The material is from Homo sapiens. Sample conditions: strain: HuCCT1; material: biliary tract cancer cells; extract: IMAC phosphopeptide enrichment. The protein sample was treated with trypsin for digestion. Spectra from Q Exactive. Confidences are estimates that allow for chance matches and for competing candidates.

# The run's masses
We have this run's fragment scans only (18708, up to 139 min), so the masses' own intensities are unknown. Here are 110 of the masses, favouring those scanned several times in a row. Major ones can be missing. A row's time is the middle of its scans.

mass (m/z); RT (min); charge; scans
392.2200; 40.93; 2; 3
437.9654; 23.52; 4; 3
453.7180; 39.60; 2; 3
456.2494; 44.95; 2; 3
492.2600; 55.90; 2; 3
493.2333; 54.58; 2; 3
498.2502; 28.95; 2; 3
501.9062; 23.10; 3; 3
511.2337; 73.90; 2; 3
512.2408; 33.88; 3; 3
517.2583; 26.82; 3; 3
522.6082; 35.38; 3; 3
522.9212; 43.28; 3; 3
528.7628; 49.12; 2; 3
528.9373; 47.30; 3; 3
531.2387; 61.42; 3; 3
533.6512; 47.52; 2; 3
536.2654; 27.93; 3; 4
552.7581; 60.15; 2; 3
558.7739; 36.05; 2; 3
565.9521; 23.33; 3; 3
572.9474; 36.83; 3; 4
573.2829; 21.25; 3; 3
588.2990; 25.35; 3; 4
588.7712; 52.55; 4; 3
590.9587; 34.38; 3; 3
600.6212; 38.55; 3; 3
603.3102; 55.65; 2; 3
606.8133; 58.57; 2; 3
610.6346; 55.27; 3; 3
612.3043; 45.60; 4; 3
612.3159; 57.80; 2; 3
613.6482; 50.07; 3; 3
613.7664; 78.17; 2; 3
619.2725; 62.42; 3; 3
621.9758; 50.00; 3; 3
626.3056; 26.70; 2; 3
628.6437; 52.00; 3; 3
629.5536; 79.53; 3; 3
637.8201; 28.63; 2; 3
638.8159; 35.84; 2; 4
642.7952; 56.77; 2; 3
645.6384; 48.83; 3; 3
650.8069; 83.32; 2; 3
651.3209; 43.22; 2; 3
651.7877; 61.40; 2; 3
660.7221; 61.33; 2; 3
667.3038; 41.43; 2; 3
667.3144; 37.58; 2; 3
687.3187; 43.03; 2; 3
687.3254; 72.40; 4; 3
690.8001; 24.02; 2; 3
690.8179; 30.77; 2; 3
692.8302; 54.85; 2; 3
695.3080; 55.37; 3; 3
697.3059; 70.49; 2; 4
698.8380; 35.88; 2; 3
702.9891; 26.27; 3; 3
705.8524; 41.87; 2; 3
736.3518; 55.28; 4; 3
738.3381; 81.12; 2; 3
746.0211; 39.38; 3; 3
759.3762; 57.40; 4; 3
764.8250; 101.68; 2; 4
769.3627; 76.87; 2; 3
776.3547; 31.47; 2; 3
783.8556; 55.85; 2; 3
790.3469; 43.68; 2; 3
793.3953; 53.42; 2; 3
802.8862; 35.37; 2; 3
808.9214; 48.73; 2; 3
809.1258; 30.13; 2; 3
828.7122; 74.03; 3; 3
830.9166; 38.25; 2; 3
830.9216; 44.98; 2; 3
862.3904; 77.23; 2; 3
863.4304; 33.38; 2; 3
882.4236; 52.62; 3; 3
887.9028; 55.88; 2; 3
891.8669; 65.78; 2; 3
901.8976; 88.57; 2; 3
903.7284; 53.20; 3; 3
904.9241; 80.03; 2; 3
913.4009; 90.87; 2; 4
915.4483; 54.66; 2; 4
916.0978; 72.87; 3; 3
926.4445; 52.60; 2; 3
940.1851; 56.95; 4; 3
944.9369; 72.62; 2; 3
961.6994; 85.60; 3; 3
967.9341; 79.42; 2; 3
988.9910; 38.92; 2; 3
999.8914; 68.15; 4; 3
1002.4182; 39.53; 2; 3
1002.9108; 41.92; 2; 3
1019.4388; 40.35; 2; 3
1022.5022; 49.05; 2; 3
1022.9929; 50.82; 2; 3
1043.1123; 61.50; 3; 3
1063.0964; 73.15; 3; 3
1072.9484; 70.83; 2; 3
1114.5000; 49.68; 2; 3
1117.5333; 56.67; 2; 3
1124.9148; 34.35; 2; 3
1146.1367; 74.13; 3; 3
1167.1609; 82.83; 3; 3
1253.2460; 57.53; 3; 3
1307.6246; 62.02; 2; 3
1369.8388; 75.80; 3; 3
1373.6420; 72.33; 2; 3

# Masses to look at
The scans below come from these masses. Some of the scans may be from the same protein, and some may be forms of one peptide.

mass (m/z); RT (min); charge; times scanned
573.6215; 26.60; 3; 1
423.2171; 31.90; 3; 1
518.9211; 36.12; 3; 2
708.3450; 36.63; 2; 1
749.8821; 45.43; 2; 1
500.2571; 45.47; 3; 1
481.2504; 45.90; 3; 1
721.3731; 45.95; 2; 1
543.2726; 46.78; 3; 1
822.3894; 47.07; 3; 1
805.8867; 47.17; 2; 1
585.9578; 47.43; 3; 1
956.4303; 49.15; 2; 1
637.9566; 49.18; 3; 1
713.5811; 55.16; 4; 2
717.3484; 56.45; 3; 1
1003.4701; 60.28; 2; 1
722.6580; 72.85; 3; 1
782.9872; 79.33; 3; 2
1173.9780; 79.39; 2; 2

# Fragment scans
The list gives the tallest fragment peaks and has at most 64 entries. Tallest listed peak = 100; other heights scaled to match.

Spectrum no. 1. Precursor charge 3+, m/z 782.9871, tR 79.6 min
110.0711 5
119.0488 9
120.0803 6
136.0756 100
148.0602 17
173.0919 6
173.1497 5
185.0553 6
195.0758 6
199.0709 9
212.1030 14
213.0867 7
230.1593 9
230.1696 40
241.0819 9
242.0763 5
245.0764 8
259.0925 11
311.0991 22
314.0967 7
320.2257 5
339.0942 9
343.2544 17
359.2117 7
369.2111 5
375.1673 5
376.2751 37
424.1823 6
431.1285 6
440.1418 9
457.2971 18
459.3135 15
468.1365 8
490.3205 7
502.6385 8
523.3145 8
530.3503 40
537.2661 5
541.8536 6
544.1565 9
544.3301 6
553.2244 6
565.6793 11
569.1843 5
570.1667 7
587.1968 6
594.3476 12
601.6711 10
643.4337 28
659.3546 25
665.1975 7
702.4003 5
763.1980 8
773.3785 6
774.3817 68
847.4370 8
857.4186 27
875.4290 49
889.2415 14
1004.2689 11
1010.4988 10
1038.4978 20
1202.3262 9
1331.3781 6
Peak annotations: 148.0602: y1 +E; 343.2544: b1 +[TMT6plex]-L; 457.2971: b2 +N; 544.3301: b3 +S; 659.3546: b4 +D; 774.3817: b5 +D; 875.4290: b6 +T; 1038.4978: b7 +Y; 259.0925: y2-H2O; 857.4186: b6-H2O; 847.4370: a6; 1010.4988: a7; 136.0756: imm. Y; 230.1696: cleaved tag
Best candidate: [TMT6plex]-LNSDDTYQTALLS[Phospho]GS[Phospho]DEE - 35% / [TMT6plex]-LNSDDTYQT[Phospho]ALLS[Phospho]GSDEE - 30% / [TMT6plex]-LNSDDTYQT[Phospho]ALLSGS[Phospho]DEE - 25%
Protein: Transmembrane protein 45B (TMEM45B, Q96B21)

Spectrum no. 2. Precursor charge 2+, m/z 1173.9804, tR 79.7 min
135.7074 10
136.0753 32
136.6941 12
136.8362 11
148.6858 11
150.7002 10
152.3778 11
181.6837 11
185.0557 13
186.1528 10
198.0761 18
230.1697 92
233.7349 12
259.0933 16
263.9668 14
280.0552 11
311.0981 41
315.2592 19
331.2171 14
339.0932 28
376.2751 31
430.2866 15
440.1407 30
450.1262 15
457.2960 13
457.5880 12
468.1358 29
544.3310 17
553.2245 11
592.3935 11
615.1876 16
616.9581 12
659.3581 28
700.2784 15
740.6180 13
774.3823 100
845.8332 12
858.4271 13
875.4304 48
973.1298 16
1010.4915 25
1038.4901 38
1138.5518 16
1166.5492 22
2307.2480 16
Peak annotations: 457.2960: b2 +[TMT6plex]-LN; 544.3310: b3 +S; 659.3581: b4 +D; 774.3823: b5 +D; 875.4304: b6 +T; 1038.4901: b7 +Y; 1166.5492: b8 +Q; 259.0933: y2-H2O; 315.2592: a1; 1010.4915: a7; 1138.5518: a8; 136.0753: imm. Y; 230.1697: cleaved tag
Best candidate: [TMT6plex]-LNSDDTYQTALLS[Phospho]GS[Phospho]DEE - 35% / [TMT6plex]-LNSDDTYQT[Phospho]ALLSGS[Phospho]DEE - 30% / [TMT6plex]-LNSDDTYQT[Phospho]ALLS[Phospho]GSDEE - 25%
Protein: Transmembrane protein 45B (TMEM45B, Q96B21)

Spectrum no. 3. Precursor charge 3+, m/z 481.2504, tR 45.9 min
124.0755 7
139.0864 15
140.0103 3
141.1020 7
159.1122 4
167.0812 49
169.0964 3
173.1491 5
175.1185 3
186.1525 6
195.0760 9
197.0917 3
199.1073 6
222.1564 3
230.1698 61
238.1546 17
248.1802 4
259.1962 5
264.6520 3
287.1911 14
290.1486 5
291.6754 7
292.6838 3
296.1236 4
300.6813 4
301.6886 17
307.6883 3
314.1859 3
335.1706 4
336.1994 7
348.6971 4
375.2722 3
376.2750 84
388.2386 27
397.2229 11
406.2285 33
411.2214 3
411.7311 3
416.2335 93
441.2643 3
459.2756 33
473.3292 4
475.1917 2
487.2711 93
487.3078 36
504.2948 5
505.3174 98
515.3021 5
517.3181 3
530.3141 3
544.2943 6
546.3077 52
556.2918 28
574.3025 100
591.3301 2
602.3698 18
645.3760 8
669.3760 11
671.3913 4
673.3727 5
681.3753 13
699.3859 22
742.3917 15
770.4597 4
Peak annotations: 376.2750: y1 +K[TMT6plex]; 505.3174: y2 +E; 602.3698: y3 +P; 301.6886: y3²⁺; 287.1911: b1 +[TMT6plex]-G; 416.2335: b2 +E; 487.2711: b3 +A; 574.3025: b4 +S; 673.3727: b5 +V; 487.3078: y2-H2O; 292.6838: y3-H2O²⁺; 671.3913: y4-H3PO4; 336.1994: y4-H3PO4²⁺; 770.4597: y5-H3PO4; 556.2918: b4-H2O; 742.3917: b6-H3PO4; 259.1962: a1; 388.2386: a2; 459.2756: a3; 546.3077: a4; 645.3760: a5; 230.1698: cleaved tag
Best candidate: [TMT6plex]-GEASVS[Phospho]PEK[TMT6plex] - 99%
Protein: Treacle protein (TCOF1, Q13428)

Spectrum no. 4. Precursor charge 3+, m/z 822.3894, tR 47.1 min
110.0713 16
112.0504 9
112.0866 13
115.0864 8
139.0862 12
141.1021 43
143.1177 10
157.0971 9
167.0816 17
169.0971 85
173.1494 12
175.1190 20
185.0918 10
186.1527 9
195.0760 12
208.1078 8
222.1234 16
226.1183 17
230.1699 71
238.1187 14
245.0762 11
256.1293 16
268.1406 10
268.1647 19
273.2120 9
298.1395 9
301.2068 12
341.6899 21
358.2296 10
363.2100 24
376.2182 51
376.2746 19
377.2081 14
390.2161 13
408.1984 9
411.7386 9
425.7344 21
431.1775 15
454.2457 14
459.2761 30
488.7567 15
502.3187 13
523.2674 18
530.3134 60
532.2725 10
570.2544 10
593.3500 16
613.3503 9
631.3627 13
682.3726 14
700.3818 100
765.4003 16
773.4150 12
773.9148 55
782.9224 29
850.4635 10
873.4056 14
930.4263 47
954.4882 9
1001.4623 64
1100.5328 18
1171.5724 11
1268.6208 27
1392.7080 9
Peak annotations: 431.1775: y4; 873.4056: y8; 930.4263: y9 +G; 1001.4623: y10 +A; 1100.5328: y11 +V; 1171.5724: y12 +A; 1268.6208: y13 +P; 301.2068: b1 +[TMT6plex]-A; 358.2296: b2 +G; 459.2761: b3 +T; 530.3134: b4 +A; 631.3627: b5 +T; 245.0762: y2-H2O; 570.2544: y5-NH3; 613.3503: b5-H2O; 700.3818: b6-H3PO4; 273.2120: a1; 502.3187: a4; 226.1183: PAG internal; 238.1187: SPA-H2O internal; 256.1293: SPA internal; 268.1647: PAV internal; 298.1395: PAE internal; 112.0866: imm. R-NH3; 230.1699: cleaved tag
Best candidate: [TMT6plex]-AGTATS[Phospho]PAGSSPAVAGGTQRPAED - 90% / [TMT6plex]-AGTATSPAGSS[Phospho]PAVAGGTQRPAED - 5%
Protein: Treacle protein (TCOF1, Q13428)

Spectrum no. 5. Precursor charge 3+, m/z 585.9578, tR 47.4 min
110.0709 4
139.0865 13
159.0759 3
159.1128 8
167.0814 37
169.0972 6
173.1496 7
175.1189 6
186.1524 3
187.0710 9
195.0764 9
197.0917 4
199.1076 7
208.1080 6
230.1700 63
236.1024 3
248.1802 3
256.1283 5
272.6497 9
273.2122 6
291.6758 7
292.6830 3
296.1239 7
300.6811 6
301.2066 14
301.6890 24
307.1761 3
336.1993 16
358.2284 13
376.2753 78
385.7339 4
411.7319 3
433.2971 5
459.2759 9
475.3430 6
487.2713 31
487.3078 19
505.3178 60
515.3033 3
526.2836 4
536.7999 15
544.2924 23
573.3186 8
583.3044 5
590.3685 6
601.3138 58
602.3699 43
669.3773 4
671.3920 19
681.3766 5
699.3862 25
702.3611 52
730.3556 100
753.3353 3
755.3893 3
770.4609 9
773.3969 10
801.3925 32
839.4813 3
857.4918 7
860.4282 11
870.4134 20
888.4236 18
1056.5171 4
Compared with scan 3, the neutral mass is about 314.12 Da heavier. Shared peaks include scan 3's y1, y2, y3 and y3²⁺. Shifted by that mass: that scan's b1 to 601.3138 (b5 here), b2 to 730.3556 (b6 here), b3 to 801.3925 (b7 here), b4 to 888.4236 (b8 here).
Peak annotations: 376.2753: y1 +K[TMT6plex]; 505.3178: y2 +E; 602.3699: y3 +P; 301.6890: y3²⁺; 301.2066: b1 +[TMT6plex]-A; 358.2284: b2 +G; 487.2713: b3 +E; 544.2924: b4 +G; 601.3138: b5 +G; 730.3556: b6 +E; 801.3925: b7 +A; 888.4236: b8 +S; 487.3078: y2-H2O; 292.6830: y3-H2O²⁺; 671.3920: y4-H3PO4; 336.1993: y4-H3PO4²⁺; 770.4609: y5-H3PO4; 385.7339: y5-H3PO4²⁺; 857.4918: y6-H3PO4; 526.2836: b4-H2O; 583.3044: b5-H2O; 870.4134: b8-H2O; 1056.5171: b10-H3PO4; 273.2122: a1; 459.2759: a3; 573.3186: a5; 702.3611: a6; 773.3969: a7; 860.4282: a8; 159.0759: AS internal; 187.0710: GE internal; 230.1700: cleaved tag
Best candidate: [TMT6plex]-AGEGGEASVS[Phospho]PEK[TMT6plex] - 99%
Protein: Treacle protein (TCOF1, Q13428)

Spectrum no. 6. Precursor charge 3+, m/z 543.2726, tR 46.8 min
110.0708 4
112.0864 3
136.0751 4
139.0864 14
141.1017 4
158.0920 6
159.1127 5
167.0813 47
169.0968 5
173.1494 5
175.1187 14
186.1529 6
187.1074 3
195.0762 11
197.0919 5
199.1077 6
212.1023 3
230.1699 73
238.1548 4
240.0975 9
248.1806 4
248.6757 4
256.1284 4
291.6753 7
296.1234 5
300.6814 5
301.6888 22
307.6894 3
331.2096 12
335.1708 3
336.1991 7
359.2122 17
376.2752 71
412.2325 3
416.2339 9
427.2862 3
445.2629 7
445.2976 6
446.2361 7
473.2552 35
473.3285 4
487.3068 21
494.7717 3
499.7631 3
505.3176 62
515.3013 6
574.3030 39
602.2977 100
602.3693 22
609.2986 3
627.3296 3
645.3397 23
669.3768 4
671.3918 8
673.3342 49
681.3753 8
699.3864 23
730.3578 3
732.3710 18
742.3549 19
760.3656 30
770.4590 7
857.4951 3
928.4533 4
Relative to scan 5, this peptide measures about 128.06 Da lighter. Shared peaks include that scan's y1, y2, y3 and y3²⁺. Moved by the same mass: scan 5's b3 to 359.2122 (b1 here), b4 to 416.2339 (b2 here), b5 to 473.2552 (b3 here), b6 to 602.2977 (b4 here), b7 to 673.3342 (b5 here).
Peak annotations: 376.2752: y1 +K[TMT6plex]; 505.3176: y2 +E; 602.3693: y3 +P; 301.6888: y3²⁺; 359.2122: b1 +[TMT6plex]-E; 416.2339: b2 +G; 473.2552: b3 +G; 602.2977: b4 +E; 673.3342: b5 +A; 760.3656: b6 +S; 487.3068: y2-H2O; 671.3918: y4-H3PO4; 336.1991: y4-H3PO4²⁺; 770.4590: y5-H3PO4; 857.4951: y6-H3PO4; 742.3549: b6-H2O; 928.4533: b8-H3PO4; 445.2629: a3; 574.3030: a4; 645.3397: a5; 732.3710: a6; 159.1127: SV-CO internal; 169.0968: SV-H2O internal; 187.1074: SV internal; 230.1699: cleaved tag
Best candidate: [TMT6plex]-EGGEASVS[Phospho]PEK[TMT6plex] - 99%
Protein: Treacle protein (TCOF1, Q13428)

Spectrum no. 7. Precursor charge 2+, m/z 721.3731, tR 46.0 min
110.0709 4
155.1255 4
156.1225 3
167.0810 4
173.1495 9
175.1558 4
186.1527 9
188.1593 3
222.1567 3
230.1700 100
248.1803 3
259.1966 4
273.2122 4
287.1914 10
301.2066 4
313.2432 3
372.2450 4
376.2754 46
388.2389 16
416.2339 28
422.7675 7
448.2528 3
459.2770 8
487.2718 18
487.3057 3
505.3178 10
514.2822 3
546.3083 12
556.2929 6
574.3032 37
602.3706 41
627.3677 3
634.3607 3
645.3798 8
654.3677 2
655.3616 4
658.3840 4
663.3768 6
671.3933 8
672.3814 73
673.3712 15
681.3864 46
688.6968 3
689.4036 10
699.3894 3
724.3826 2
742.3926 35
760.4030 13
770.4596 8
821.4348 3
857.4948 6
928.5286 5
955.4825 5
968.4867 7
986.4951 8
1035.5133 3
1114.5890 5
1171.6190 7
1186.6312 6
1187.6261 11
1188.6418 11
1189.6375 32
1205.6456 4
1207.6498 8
The same neutral mass as scan 3, at another charge and at about the same time. The peaks in common include scan 3's b1, b2, b3, b4, b5, y1, y2 and y3.
Peak annotations: 376.2754: y1 +K[TMT6plex]; 505.3178: y2 +E; 602.3706: y3 +P; 287.1914: b1 +[TMT6plex]-G; 416.2339: b2 +E; 487.2718: b3 +A; 574.3032: b4 +S; 673.3712: b5 +V; 487.3057: y2-H2O; 671.3933: y4-H3PO4; 770.4596: y5-H3PO4; 857.4948: y6-H3PO4; 928.5286: y7-H3PO4; 556.2929: b4-H2O; 655.3616: b5-H2O; 742.3926: b6-H3PO4; 968.4867: b8-H3PO4; 259.1966: a1; 388.2389: a2; 459.2770: a3; 546.3083: a4; 645.3798: a5; 672.3814: prec-H3PO4²⁺; 230.1700: cleaved tag
Best candidate: [TMT6plex]-GEASVS[Phospho]PEK[TMT6plex] - 99%
Protein: Treacle protein (TCOF1, Q13428)

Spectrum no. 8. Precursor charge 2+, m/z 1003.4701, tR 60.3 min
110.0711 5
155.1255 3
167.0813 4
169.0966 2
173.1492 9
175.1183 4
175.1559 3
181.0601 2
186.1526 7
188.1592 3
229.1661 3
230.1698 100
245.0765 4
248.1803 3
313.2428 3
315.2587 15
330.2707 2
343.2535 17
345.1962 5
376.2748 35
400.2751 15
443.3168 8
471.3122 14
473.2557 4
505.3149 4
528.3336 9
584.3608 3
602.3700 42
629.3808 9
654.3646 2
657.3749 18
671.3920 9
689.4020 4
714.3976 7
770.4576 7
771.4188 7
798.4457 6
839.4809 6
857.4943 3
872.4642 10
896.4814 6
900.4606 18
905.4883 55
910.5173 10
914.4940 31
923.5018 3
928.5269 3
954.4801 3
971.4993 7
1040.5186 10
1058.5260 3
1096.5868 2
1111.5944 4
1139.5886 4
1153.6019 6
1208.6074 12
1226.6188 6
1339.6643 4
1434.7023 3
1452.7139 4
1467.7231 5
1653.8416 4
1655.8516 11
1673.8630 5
Relative to scan 5, the neutral mass is about 250.07 Da heavier. Shared peaks include scan 5's y1, y2 and y3.
Peak annotations: 376.2748: y1 +K[TMT6plex]; 505.3149: y2 +E; 602.3700: y3 +P; 343.2535: b1 +[TMT6plex]-L; 400.2751: b2 +G; 471.3122: b3 +A; 528.3336: b4 +G; 657.3749: b5 +E; 714.3976: b6 +G; 771.4188: b7 +G; 900.4606: b8 +E; 971.4993: b9 +A; 584.3608: y3-H2O; 671.3920: y4-H3PO4; 770.4576: y5-H3PO4; 1040.5186: b10-H3PO4; 1139.5886: b11-H3PO4; 315.2587: a1; 443.3168: a3; 629.3808: a5; 872.4642: a8; 954.4801: prec-H3PO4²⁺; 230.1698: cleaved tag
Best candidate: [TMT6plex]-LGAGEGGEAS[Phospho]VS[Phospho]PEK[TMT6plex] - 99%
Protein: Treacle protein (TCOF1, Q13428)

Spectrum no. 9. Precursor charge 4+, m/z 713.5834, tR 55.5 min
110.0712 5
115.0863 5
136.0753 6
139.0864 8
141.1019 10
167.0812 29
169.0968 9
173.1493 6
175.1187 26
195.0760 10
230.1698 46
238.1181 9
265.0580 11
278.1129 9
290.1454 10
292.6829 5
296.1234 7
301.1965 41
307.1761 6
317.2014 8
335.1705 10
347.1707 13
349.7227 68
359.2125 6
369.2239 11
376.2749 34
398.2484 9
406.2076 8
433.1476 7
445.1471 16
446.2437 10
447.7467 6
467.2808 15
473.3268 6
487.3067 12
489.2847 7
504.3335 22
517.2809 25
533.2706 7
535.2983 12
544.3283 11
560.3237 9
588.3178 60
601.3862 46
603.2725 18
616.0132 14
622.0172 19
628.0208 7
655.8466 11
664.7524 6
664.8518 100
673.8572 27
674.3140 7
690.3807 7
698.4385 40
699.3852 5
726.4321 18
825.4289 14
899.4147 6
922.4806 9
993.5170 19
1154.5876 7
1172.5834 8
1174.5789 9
Peak annotations: 376.2749: y1 +K[TMT6plex]; 504.3335: y2 +Q; 601.3862: y3 +P; 301.1965: y3²⁺; 698.4385: y4 +P; 349.7227: y4²⁺; 359.2125: b1 +[TMT6plex]-E; 446.2437: b2 +S; 517.2809: b3 +A; 588.3178: b4 +A; 487.3067: y2-NH3; 292.6829: y3-NH3²⁺; 825.4289: b7-H3PO4; 922.4806: b8-H3PO4; 993.5170: b9-H3PO4; 489.2847: a3; 560.3237: a4; 141.1019: AP-CO internal; 169.0968: AP internal; 265.0580: S[Phospho]P internal; 433.1476: PAS[Phospho]P internal; 230.1698: cleaved tag
Best candidate: [TMT6plex]-ESAAPAS[Phospho]PAPS[Phospho]PAPS[Phospho]PTPAPPQK[TMT6plex] - 50% / [TMT6plex]-ESAAPAS[Phospho]PAPS[Phospho]PAPSPT[Phospho]PAPPQK[TMT6plex] - 25% / [TMT6plex]-ESAAPAS[Phospho]PAPSPAPS[Phospho]PT[Phospho]PAPPQK[TMT6plex] - 20%
Protein: MAP7 domain-containing protein 1 (MAP7D1, Q3KQU3)

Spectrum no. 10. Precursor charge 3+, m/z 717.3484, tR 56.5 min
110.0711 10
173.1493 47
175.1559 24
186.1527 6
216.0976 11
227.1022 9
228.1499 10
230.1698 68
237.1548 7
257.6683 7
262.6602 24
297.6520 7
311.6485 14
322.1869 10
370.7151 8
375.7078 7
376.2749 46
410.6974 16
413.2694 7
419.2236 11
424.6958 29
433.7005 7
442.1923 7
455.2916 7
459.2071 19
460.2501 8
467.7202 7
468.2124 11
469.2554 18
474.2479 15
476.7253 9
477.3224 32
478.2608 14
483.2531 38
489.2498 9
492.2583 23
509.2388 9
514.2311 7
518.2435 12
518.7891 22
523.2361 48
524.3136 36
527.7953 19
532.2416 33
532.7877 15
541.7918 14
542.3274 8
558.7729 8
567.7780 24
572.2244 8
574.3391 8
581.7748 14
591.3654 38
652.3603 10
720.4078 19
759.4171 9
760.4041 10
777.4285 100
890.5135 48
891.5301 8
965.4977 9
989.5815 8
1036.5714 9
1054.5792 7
Peak annotations: 376.2749: y1 +K[TMT6plex]; 477.3224: y2 +T; 591.3654: y3 +N; 720.4078: y4 +E; 777.4285: y5 +G; 890.5135: y6 +I; 989.5815: y7 +V; 574.3391: y3-NH3; 759.4171: y5-H2O; 760.4041: y5-NH3; 455.2916: b2-H3PO4; 228.1499: b2-H3PO4²⁺; 311.6485: b3-H3PO4²⁺; 424.6958: b5-H3PO4²⁺; 468.2124: b6-H3PO4²⁺; 532.2416: b7-H3PO4²⁺; 572.2244: b7-H2O²⁺; 581.7748: b8-H3PO4²⁺; 442.1923: PESQ internal; 230.1698: cleaved tag
Best candidate: [TMT6plex]-S[Phospho]RS[Phospho]PESQVIGENTK[TMT6plex] - 90%
Protein: Isoform 2 of Zinc finger Ran-binding domain-containing protein 2 (ZRANB2, O95218-2)

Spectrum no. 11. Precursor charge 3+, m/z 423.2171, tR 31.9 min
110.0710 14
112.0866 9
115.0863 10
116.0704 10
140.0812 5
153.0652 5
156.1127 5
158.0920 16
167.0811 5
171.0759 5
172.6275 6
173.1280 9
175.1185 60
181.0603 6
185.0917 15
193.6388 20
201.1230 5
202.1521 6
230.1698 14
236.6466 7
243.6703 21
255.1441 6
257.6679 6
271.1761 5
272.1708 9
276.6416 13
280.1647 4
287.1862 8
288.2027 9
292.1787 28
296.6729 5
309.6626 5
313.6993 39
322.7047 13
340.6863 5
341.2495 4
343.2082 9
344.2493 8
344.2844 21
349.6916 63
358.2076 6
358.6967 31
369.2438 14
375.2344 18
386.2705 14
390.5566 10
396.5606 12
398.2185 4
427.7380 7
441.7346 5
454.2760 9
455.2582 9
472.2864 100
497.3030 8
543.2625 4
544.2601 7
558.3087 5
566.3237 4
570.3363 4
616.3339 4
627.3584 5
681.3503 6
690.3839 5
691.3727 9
Peak annotations: 175.1185: y1 +R; 288.2027: y2 +I; 375.2344: y3 +S; 472.2864: y4 +P; 236.6466: y4²⁺; 386.2705: b1 +[TMT6plex]-R; 193.6388: b1²⁺; 257.6679: b2²⁺ +Q; 158.0920: y1-NH3; 271.1761: y2-NH3; 358.2076: y3-NH3; 454.2760: y4-H2O; 455.2582: y4-NH3; 497.3030: b2-NH3; 292.1787: b3-H3PO4²⁺; 349.6916: b4-H3PO4²⁺; 398.2185: b5-H3PO4²⁺; 441.7346: b6-H3PO4²⁺; 390.5566: prec-H3PO4³⁺; 167.0811: PS-H2O internal; 173.1280: SI-CO internal; 185.0917: PS internal; 201.1230: SI internal; 112.0866: imm. R-NH3; 230.1698: cleaved tag
Best candidate: [TMT6plex]-RQS[Phospho]DPSIR - 99%
Protein: Probable ribonuclease ZC3H12B (ZC3H12B, Q5HYM0) (or a close relative)

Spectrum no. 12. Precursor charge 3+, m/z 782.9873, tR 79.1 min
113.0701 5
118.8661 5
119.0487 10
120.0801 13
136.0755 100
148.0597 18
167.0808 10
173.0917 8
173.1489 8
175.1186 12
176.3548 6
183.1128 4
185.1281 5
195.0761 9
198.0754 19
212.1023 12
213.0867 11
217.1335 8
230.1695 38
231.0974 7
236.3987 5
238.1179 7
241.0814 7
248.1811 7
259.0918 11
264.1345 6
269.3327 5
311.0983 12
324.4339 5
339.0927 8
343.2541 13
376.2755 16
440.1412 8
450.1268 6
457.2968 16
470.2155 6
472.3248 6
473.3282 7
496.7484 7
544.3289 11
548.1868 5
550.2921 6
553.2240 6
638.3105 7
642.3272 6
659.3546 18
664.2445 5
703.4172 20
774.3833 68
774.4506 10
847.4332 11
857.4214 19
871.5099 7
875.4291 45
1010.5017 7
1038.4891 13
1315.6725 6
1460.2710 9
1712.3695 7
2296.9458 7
Peak annotations: 148.0597: y1 +E; 343.2541: b1 +[TMT6plex]-L; 457.2968: b2 +N; 544.3289: b3 +S; 659.3546: b4 +D; 774.3833: b5 +D; 875.4291: b6 +T; 1038.4891: b7 +Y; 259.0918: y2-H2O; 642.3272: b4-NH3; 857.4214: b6-H2O; 847.4332: a6; 1010.5017: a7; 173.0917: TA internal; 185.1281: AL internal; 136.0755: imm. Y; 230.1695: cleaved tag
Best candidate: [TMT6plex]-LNSDDTYQTALLS[Phospho]GS[Phospho]DEE - 30% / [TMT6plex]-LNSDDTYQT[Phospho]ALLS[Phospho]GSDEE - 30% / [TMT6plex]-LNSDDTYQT[Phospho]ALLSGS[Phospho]DEE - 25%
Protein: Transmembrane protein 45B (TMEM45B, Q96B21)

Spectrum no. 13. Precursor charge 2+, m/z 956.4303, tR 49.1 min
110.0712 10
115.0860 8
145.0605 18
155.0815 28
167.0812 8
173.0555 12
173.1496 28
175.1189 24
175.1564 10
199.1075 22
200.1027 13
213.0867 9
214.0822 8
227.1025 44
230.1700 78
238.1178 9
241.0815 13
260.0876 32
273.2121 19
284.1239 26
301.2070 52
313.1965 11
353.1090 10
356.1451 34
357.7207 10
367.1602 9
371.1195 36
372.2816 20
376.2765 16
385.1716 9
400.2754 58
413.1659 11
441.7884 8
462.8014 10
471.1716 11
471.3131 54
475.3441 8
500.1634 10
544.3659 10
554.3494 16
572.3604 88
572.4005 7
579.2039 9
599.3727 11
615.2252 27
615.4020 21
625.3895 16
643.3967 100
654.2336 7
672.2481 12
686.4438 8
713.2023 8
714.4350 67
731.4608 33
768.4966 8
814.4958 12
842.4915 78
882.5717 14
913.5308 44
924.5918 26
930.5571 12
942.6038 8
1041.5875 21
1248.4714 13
Peak annotations: 713.2023: y6; 301.2070: b1 +[TMT6plex]-A; 400.2754: b2 +V; 471.3131: b3 +A; 572.3604: b4 +T; 643.3967: b5 +A; 714.4350: b6 +A; 842.4915: b7 +Q; 913.5308: b8 +A; 1041.5875: b9 +Q; 145.0605: y2-H3PO4; 260.0876: y3-H3PO4; 615.2252: y6-H3PO4; 672.2481: y7-H3PO4; 554.3494: b4-H2O; 625.3895: b5-H2O; 273.2121: a1; 372.2816: a2; 544.3659: a4; 615.4020: a5; 686.4438: a6; 814.4958: a7; 155.0815: GP internal; 199.1075: PE-CO internal; 200.1027: AQ internal; 227.1025: PE internal; 284.1239: GPE internal; 356.1451: PEE internal; 385.1716: TGPE internal; 413.1659: GPEE internal; 471.1716: PEED internal; 230.1700: cleaved tag
Best candidate: [TMT6plex]-AVATAAQAQTGPEEDS[Phospho]G - 90% / [TMT6plex]-AVATAAQAQT[Phospho]GPEEDSG - 5%
Protein: Treacle protein (TCOF1, Q13428)

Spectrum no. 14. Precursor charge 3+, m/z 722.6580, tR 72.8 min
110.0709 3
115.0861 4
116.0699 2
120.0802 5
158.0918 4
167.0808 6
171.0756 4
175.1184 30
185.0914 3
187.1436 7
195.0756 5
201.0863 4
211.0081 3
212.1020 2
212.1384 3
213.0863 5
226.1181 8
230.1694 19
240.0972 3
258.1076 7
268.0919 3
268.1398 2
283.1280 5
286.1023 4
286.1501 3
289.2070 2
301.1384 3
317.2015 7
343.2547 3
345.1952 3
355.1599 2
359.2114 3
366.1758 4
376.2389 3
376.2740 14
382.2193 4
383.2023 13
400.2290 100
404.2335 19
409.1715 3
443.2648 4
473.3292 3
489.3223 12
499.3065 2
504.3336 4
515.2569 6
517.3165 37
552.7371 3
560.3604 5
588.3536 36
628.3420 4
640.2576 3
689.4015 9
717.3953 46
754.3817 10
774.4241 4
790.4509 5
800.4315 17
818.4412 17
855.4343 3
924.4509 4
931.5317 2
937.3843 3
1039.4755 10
Peak annotations: 175.1184: y1 +R; 400.2290: y3 +PQ; 515.2569: y4 +D; 628.3420: y5 +L; 317.2015: b1 +[TMT6plex]-S; 404.2335: b2 +S; 517.3165: b3 +L; 588.3536: b4 +A; 717.3953: b5 +E; 818.4412: b6 +T; 931.5317: b7 +L; 158.0918: y1-NH3; 286.1501: y2-NH3; 382.2193: y3-H2O; 383.2023: y3-NH3; 754.3817: y7-H3PO4; 855.4343: y8-H3PO4; 499.3065: b3-H2O; 800.4315: b6-H2O; 289.2070: a1; 376.2389: a2; 489.3223: a3; 560.3604: a4; 689.4015: a5; 790.4509: a6; 185.0914: DP-CO internal; 201.0863: AE internal; 213.0863: DP internal; 226.1181: PQ internal; 230.1694: cleaved tag
Best candidate: [TMT6plex]-SSLAETLDS[Phospho]TGS[Phospho]LDPQR - 85% / [TMT6plex]-SSLAETLDS[Phospho]T[Phospho]GSLDPQR - 10%
Protein: Solute carrier family 23 member 2 (SLC23A2, Q9UGH3)

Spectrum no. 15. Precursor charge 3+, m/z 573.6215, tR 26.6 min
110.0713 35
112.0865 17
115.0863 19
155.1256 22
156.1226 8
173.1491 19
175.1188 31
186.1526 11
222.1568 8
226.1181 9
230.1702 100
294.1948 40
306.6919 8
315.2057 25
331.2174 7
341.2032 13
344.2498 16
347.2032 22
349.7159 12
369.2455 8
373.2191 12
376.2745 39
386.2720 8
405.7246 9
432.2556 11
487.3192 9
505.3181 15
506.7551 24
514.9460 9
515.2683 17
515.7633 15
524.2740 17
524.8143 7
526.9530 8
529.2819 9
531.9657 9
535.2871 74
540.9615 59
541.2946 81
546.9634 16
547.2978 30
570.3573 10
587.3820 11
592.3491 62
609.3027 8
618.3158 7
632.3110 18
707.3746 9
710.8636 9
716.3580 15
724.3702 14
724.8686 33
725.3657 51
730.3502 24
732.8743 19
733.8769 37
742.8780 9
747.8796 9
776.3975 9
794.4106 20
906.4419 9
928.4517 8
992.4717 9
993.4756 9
Peak annotations: 376.2745: y1 +K[TMT6plex]; 505.3181: y2 +E; 592.3491: y3 +S; 707.3746: y4 +D; 794.4106: y5 +S; 386.2720: b1 +[TMT6plex]-R; 315.2057: b3²⁺ +SR; 776.3975: y5-H2O; 992.4717: y7-H3PO4; 306.6919: b3-NH3²⁺; 349.7159: b4-H3PO4²⁺; 515.2683: b7-H3PO4²⁺; 540.9615: prec-H3PO4³⁺; 112.0865: imm. R-NH3; 230.1702: cleaved tag; 541.2946: prec-H3PO4³⁺ isotope; 993.4756: y7-H3PO4 isotope
Best candidate: [TMT6plex]-RSRS[Phospho]ESDSEK[TMT6plex] - 90% / [TMT6plex]-RSRSES[Phospho]DSEK[TMT6plex] - 5%
Protein: E3 ubiquitin-protein ligase MSL2 (MSL2, Q9HCI7)

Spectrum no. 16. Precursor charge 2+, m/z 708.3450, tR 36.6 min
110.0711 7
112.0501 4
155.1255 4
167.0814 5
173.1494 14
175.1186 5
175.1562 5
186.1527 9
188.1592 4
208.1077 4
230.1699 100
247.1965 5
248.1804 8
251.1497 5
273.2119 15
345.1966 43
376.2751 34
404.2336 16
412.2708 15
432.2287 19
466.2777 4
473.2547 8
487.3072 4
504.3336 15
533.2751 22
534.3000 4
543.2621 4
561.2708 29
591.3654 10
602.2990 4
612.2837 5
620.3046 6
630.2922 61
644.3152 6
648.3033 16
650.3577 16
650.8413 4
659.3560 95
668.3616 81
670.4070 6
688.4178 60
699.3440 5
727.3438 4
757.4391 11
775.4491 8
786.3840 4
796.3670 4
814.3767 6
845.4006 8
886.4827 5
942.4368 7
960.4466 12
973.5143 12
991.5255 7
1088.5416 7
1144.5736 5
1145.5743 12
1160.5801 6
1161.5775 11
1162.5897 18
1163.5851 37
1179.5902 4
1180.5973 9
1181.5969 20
Peak annotations: 376.2751: y1 +K[TMT6plex]; 504.3336: y2 +Q; 591.3654: y3 +S; 688.4178: y4 +P; 345.1966: b1 +[TMT6plex]-D; 432.2287: b2 +S; 561.2708: b3 +E; 487.3072: y2-NH3; 670.4070: y4-H2O; 757.4391: y5-H3PO4; 886.4827: y6-H3PO4; 973.5143: y7-H3PO4; 543.2621: b3-H2O; 630.2922: b4-H3PO4; 727.3438: b5-H3PO4; 814.3767: b6-H3PO4; 942.4368: b7-H3PO4; 404.2336: a2; 533.2751: a3; 659.3560: prec-H3PO4²⁺; 699.3440: prec-H2O²⁺; 230.1699: cleaved tag
Best candidate: [TMT6plex]-DSES[Phospho]PSQK[TMT6plex] - 99%
Protein: Treacle protein (TCOF1, Q13428)

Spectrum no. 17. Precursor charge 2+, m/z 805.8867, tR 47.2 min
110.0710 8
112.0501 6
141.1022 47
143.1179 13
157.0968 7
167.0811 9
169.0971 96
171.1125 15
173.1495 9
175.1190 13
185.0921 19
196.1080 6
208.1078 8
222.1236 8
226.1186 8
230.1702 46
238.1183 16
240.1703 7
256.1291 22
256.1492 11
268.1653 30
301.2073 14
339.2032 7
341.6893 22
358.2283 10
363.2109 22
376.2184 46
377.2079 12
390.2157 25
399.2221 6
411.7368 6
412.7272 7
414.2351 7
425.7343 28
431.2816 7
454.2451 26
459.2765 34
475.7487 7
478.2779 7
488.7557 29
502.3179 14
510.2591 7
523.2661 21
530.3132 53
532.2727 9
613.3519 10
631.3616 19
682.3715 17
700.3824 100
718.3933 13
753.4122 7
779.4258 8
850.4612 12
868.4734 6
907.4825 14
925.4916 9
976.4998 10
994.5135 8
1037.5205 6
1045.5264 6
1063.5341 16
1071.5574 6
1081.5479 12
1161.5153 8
Compared with scan 4, this peptide measures about 854.39 Da lighter. Shared peaks include scan 4's b1, b2, b3, b4 and b5. Shifted by that mass: that scan's y13 to 414.2351 (y5 here).
Peak annotations: 414.2351: y5; 301.2073: b1 +[TMT6plex]-A; 358.2283: b2 +G; 459.2765: b3 +T; 530.3132: b4 +A; 631.3616: b5 +T; 718.3933: b6 +S; 613.3519: b5-H2O; 700.3824: b6-H2O; 868.4734: b8-H2O; 925.4916: b9-H2O; 431.2816: a3; 502.3179: a4; 226.1186: PAG internal; 238.1183: SPA-H2O internal; 256.1291: SPA internal; 268.1653: PAV internal; 339.2032: PAVA internal; 230.1702: cleaved tag
Best candidate: [TMT6plex]-AGTATSPAGSS[Phospho]PAVAG - 55% / [TMT6plex]-AGTATS[Phospho]PAGSSPAVAG - 20% / [TMT6plex]-AGTATSPAGS[Phospho]SPAVAG - 10%
Protein: Treacle protein (TCOF1, Q13428)

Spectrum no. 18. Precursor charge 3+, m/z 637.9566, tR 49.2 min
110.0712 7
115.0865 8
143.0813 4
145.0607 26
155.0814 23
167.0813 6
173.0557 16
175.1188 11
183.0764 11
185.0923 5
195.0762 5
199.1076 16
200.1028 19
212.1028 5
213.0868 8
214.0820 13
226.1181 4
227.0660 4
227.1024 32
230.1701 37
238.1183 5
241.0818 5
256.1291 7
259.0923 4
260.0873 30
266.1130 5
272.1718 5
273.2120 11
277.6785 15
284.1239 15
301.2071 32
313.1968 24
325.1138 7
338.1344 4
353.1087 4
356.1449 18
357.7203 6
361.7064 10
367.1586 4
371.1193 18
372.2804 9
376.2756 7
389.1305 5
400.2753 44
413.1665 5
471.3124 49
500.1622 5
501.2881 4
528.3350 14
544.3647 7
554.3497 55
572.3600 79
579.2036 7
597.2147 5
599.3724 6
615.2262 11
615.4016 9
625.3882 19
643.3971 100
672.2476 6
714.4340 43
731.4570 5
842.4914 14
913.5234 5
The same neutral mass as scan 13, at another charge and at about the same time. Recurring here: that scan's b1, b2, b3, b4, b5, b6, b7 and b8.
Peak annotations: 301.2071: b1 +[TMT6plex]-A; 400.2753: b2 +V; 471.3124: b3 +A; 572.3600: b4 +T; 643.3971: b5 +A; 714.4340: b6 +A; 842.4914: b7 +Q; 913.5234: b8 +A; 145.0607: y2-H3PO4; 260.0873: y3-H3PO4; 389.1305: y4-H3PO4; 615.2262: y6-H3PO4; 672.2476: y7-H3PO4; 554.3497: b4-H2O; 625.3882: b5-H2O; 273.2120: a1; 372.2804: a2; 544.3647: a4; 615.4016: a5; 115.0865: AA-CO internal; 143.0813: AA internal; 155.0814: GP internal; 199.1076: PE-CO internal; 200.1028: AQ internal; 227.1024: PE internal; 238.1183: TGP-H2O internal; 241.0818: EE-H2O internal; 256.1291: TGP internal; 259.0923: EE internal; 266.1130: GPE-H2O internal; 284.1239: GPE internal; 338.1344: PEE-H2O internal; 356.1449: PEE internal; 413.1665: GPEE internal; 230.1701: cleaved tag
Best candidate: [TMT6plex]-AVATAAQAQTGPEEDS[Phospho]G - 85% / [TMT6plex]-AVATAAQAQT[Phospho]GPEEDSG - 15%
Protein: Treacle protein (TCOF1, Q13428)

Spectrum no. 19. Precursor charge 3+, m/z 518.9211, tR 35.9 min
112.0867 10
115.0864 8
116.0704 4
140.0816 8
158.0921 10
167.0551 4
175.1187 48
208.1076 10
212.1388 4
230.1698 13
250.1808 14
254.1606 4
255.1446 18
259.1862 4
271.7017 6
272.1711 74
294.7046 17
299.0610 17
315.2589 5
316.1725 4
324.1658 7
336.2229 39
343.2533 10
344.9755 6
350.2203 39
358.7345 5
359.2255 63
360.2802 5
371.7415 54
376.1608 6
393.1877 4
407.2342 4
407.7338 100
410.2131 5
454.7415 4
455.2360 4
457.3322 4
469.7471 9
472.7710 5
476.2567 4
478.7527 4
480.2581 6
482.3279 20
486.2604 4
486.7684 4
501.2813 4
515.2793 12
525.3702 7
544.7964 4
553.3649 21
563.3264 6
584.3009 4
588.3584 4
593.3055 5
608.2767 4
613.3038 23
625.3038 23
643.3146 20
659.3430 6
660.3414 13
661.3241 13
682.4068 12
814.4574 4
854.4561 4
Peak annotations: 175.1187: y1 +R; 272.1711: y2 +P; 343.2533: b1 +[TMT6plex]-I; 250.1808: b2²⁺ +R; 350.2203: b4²⁺ +AE; 814.4574: b5 +N[Deamidated]; 407.7338: b5²⁺; 158.0921: y1-NH3; 254.1606: y2-H2O; 255.1446: y2-NH3; 643.3146: y7-H3PO4; 482.3279: b2-NH3; 553.3649: b3-NH3; 682.4068: b4-NH3; 854.4561: b6-NH3; 593.3055: b10-H3PO4²⁺; 315.2589: a1; 486.2604: prec-H3PO4³⁺; 112.0867: imm. R-NH3; 230.1698: cleaved tag
Best candidate: [TMT6plex]-IRAEN[Deamidated]GT[Phospho]GSSPR - 80%
Protein: Exosome complex component RRP46 (EXOSC5, Q9NQT4), if the peptide is right

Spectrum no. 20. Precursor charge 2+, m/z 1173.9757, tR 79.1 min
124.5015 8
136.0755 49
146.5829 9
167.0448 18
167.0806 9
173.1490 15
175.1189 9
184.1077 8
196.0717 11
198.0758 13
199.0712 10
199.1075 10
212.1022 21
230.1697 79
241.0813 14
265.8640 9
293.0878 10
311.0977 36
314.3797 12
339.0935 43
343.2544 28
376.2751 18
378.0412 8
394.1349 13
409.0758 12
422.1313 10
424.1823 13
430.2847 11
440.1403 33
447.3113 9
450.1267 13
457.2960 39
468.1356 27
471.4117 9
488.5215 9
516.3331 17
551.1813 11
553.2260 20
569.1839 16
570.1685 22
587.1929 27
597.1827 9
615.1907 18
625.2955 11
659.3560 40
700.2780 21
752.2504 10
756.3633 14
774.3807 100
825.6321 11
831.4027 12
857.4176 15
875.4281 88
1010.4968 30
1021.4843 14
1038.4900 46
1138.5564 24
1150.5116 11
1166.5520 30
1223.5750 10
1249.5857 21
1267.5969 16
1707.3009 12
Peak annotations: 343.2544: b1 +[TMT6plex]-L; 457.2960: b2 +N; 659.3560: b4 +SD; 774.3807: b5 +D; 875.4281: b6 +T; 1038.4900: b7 +Y; 1166.5520: b8 +Q; 1267.5969: b9 +T; 756.3633: b5-H2O; 857.4176: b6-H2O; 1249.5857: b9-H2O; 516.3331: a3; 1010.4968: a7; 1138.5564: a8; 136.0755: imm. Y; 230.1697: cleaved tag
Best candidate: [TMT6plex]-LNSDDTYQTALLS[Phospho]GS[Phospho]DEE - 50% / [TMT6plex]-LNSDDTYQT[Phospho]ALLS[Phospho]GSDEE - 20% / [TMT6plex]-LNSDDTYQT[Phospho]ALLSGS[Phospho]DEE - 15%
Protein: Transmembrane protein 45B (TMEM45B, Q96B21)

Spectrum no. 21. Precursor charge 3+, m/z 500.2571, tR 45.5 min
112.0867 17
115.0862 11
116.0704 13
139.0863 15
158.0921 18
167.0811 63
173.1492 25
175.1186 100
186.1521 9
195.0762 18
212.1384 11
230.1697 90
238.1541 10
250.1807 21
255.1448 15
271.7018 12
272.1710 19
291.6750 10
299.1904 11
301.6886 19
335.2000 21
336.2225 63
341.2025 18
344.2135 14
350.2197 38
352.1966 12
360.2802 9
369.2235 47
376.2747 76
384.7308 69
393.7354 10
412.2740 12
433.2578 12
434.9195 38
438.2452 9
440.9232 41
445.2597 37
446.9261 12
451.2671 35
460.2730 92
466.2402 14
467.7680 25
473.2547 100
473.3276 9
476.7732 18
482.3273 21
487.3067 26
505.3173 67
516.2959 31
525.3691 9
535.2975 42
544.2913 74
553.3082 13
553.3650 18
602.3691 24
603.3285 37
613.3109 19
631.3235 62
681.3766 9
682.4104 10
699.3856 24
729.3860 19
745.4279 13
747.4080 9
Against scan 7, this peptide measures about 57.02 Da heavier. The peaks in common include scan 7's y1, y2 and y3. Moved by the same mass: scan 7's b1 to 344.2135 (b2 here), b2 to 473.2547 (b3 here), b3 to 544.2913 (b4 here), b4 to 631.3235 (b5 here).
Peak annotations: 376.2747: y1 +K[TMT6plex]; 505.3173: y2 +E; 602.3691: y3 +P; 301.6886: y3²⁺; 344.2135: b2 +[TMT6plex]-GG; 473.2547: b3 +E; 544.2913: b4 +A; 631.3235: b5 +S; 487.3067: y2-H2O; 613.3109: b5-H2O; 445.2597: a3; 516.2959: a4; 603.3285: a5; 230.1697: cleaved tag
Best candidate: [TMT6plex]-GGEASVS[Phospho]PEK[TMT6plex] - 98%
Protein: Treacle protein (TCOF1, Q13428)

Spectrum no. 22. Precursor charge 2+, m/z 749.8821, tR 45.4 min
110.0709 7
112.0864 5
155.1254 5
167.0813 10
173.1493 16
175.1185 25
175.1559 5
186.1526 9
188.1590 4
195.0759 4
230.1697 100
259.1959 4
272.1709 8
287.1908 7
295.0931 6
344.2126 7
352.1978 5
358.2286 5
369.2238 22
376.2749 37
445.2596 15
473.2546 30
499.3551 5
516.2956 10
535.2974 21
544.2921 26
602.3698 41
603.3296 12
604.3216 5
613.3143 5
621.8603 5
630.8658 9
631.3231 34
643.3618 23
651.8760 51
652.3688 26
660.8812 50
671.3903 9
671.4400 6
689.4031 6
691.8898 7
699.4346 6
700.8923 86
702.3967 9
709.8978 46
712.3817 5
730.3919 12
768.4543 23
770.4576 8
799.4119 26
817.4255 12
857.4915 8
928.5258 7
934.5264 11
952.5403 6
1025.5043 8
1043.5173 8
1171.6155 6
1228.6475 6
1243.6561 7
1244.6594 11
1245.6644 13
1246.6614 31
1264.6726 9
The same neutral mass as scan 21, in a different charge state and at about the same time. Recurring here: scan 21's b2, b3, b4, b5, y1 and y3.
Peak annotations: 376.2749: y1 +K[TMT6plex]; 602.3698: y3 +PE; 287.1908: b1 +[TMT6plex]-G; 344.2126: b2 +G; 473.2546: b3 +E; 544.2921: b4 +A; 631.3231: b5 +S; 730.3919: b6 +V; 671.3903: y4-H3PO4; 770.4576: y5-H3PO4; 857.4915: y6-H3PO4; 928.5258: y7-H3PO4; 613.3143: b5-H2O; 712.3817: b6-H2O; 799.4119: b7-H3PO4; 1025.5043: b9-H3PO4; 259.1959: a1; 445.2596: a3; 516.2956: a4; 603.3296: a5; 702.3967: a6; 700.8923: prec-H3PO4²⁺; 230.1697: cleaved tag
Best candidate: [TMT6plex]-GGEASVS[Phospho]PEK[TMT6plex] - 99%
Protein: Treacle protein (TCOF1, Q13428)

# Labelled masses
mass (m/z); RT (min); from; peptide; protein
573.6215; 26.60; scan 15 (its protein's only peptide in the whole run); [TMT6plex]-RSRS[Phospho]ESDSEK[TMT6plex] (site uncertain); MSL2 (rests on one peptide)
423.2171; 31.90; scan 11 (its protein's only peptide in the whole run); [TMT6plex]-RQS[Phospho]DPSIR; ZC3H12B (or a close relative) (rests on one peptide)
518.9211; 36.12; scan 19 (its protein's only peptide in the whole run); [TMT6plex]-IRAEN[Deamidated]GT[Phospho]GSSPR (uncertain); EXOSC5, if the peptide is right (rests on one peptide)
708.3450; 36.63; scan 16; [TMT6plex]-DSES[Phospho]PSQK[TMT6plex]; TCOF1
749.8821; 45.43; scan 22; [TMT6plex]-GGEASVS[Phospho]PEK[TMT6plex]; TCOF1
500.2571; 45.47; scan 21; [TMT6plex]-GGEASVS[Phospho]PEK[TMT6plex]; TCOF1
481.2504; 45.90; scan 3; [TMT6plex]-GEASVS[Phospho]PEK[TMT6plex]; TCOF1
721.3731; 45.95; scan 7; [TMT6plex]-GEASVS[Phospho]PEK[TMT6plex]; TCOF1
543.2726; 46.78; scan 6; [TMT6plex]-EGGEASVS[Phospho]PEK[TMT6plex]; TCOF1
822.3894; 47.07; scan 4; [TMT6plex]-AGTATS[Phospho]PAGSSPAVAGGTQRPAED (site uncertain); TCOF1
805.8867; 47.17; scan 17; [TMT6plex]-AGTATSPAGSS[Phospho]PAVAG (site uncertain); TCOF1
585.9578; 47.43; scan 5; [TMT6plex]-AGEGGEASVS[Phospho]PEK[TMT6plex]; TCOF1
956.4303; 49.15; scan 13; [TMT6plex]-AVATAAQAQTGPEEDS[Phospho]G (site uncertain); TCOF1
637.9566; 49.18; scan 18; [TMT6plex]-AVATAAQAQTGPEEDS[Phospho]G (site uncertain); TCOF1
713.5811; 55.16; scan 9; [TMT6plex]-ESAAPAS[Phospho]PAPS[Phospho]PAPS[Phospho]PTPAPPQK[TMT6plex] (site uncertain); MAP7D1
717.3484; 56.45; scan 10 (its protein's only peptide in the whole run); [TMT6plex]-S[Phospho]RS[Phospho]PESQVIGENTK[TMT6plex]; ZRANB2 (rests on one peptide)
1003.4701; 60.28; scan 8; [TMT6plex]-LGAGEGGEAS[Phospho]VS[Phospho]PEK[TMT6plex]; TCOF1
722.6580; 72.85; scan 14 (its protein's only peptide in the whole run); [TMT6plex]-SSLAETLDS[Phospho]TGS[Phospho]LDPQR (site uncertain); SLC23A2 (rests on one peptide)
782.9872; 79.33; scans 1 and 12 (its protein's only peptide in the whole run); [TMT6plex]-LNSDDTYQTALLS[Phospho]GS[Phospho]DEE (site uncertain); TMEM45B (rests on one peptide)
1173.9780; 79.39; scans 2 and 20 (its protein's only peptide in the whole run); [TMT6plex]-LNSDDTYQTALLS[Phospho]GS[Phospho]DEE (site uncertain); TMEM45B (rests on one peptide)

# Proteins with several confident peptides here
- Scans 3, 4, 5, 6, 7, 8, 13, 16, 17, 18, 21 and 22: 9 peptides of Treacle protein (TCOF1, Q13428). These scans cover residues 669-692, 853-869, 1367-1381 and 1468-1475 of its 1488 residues.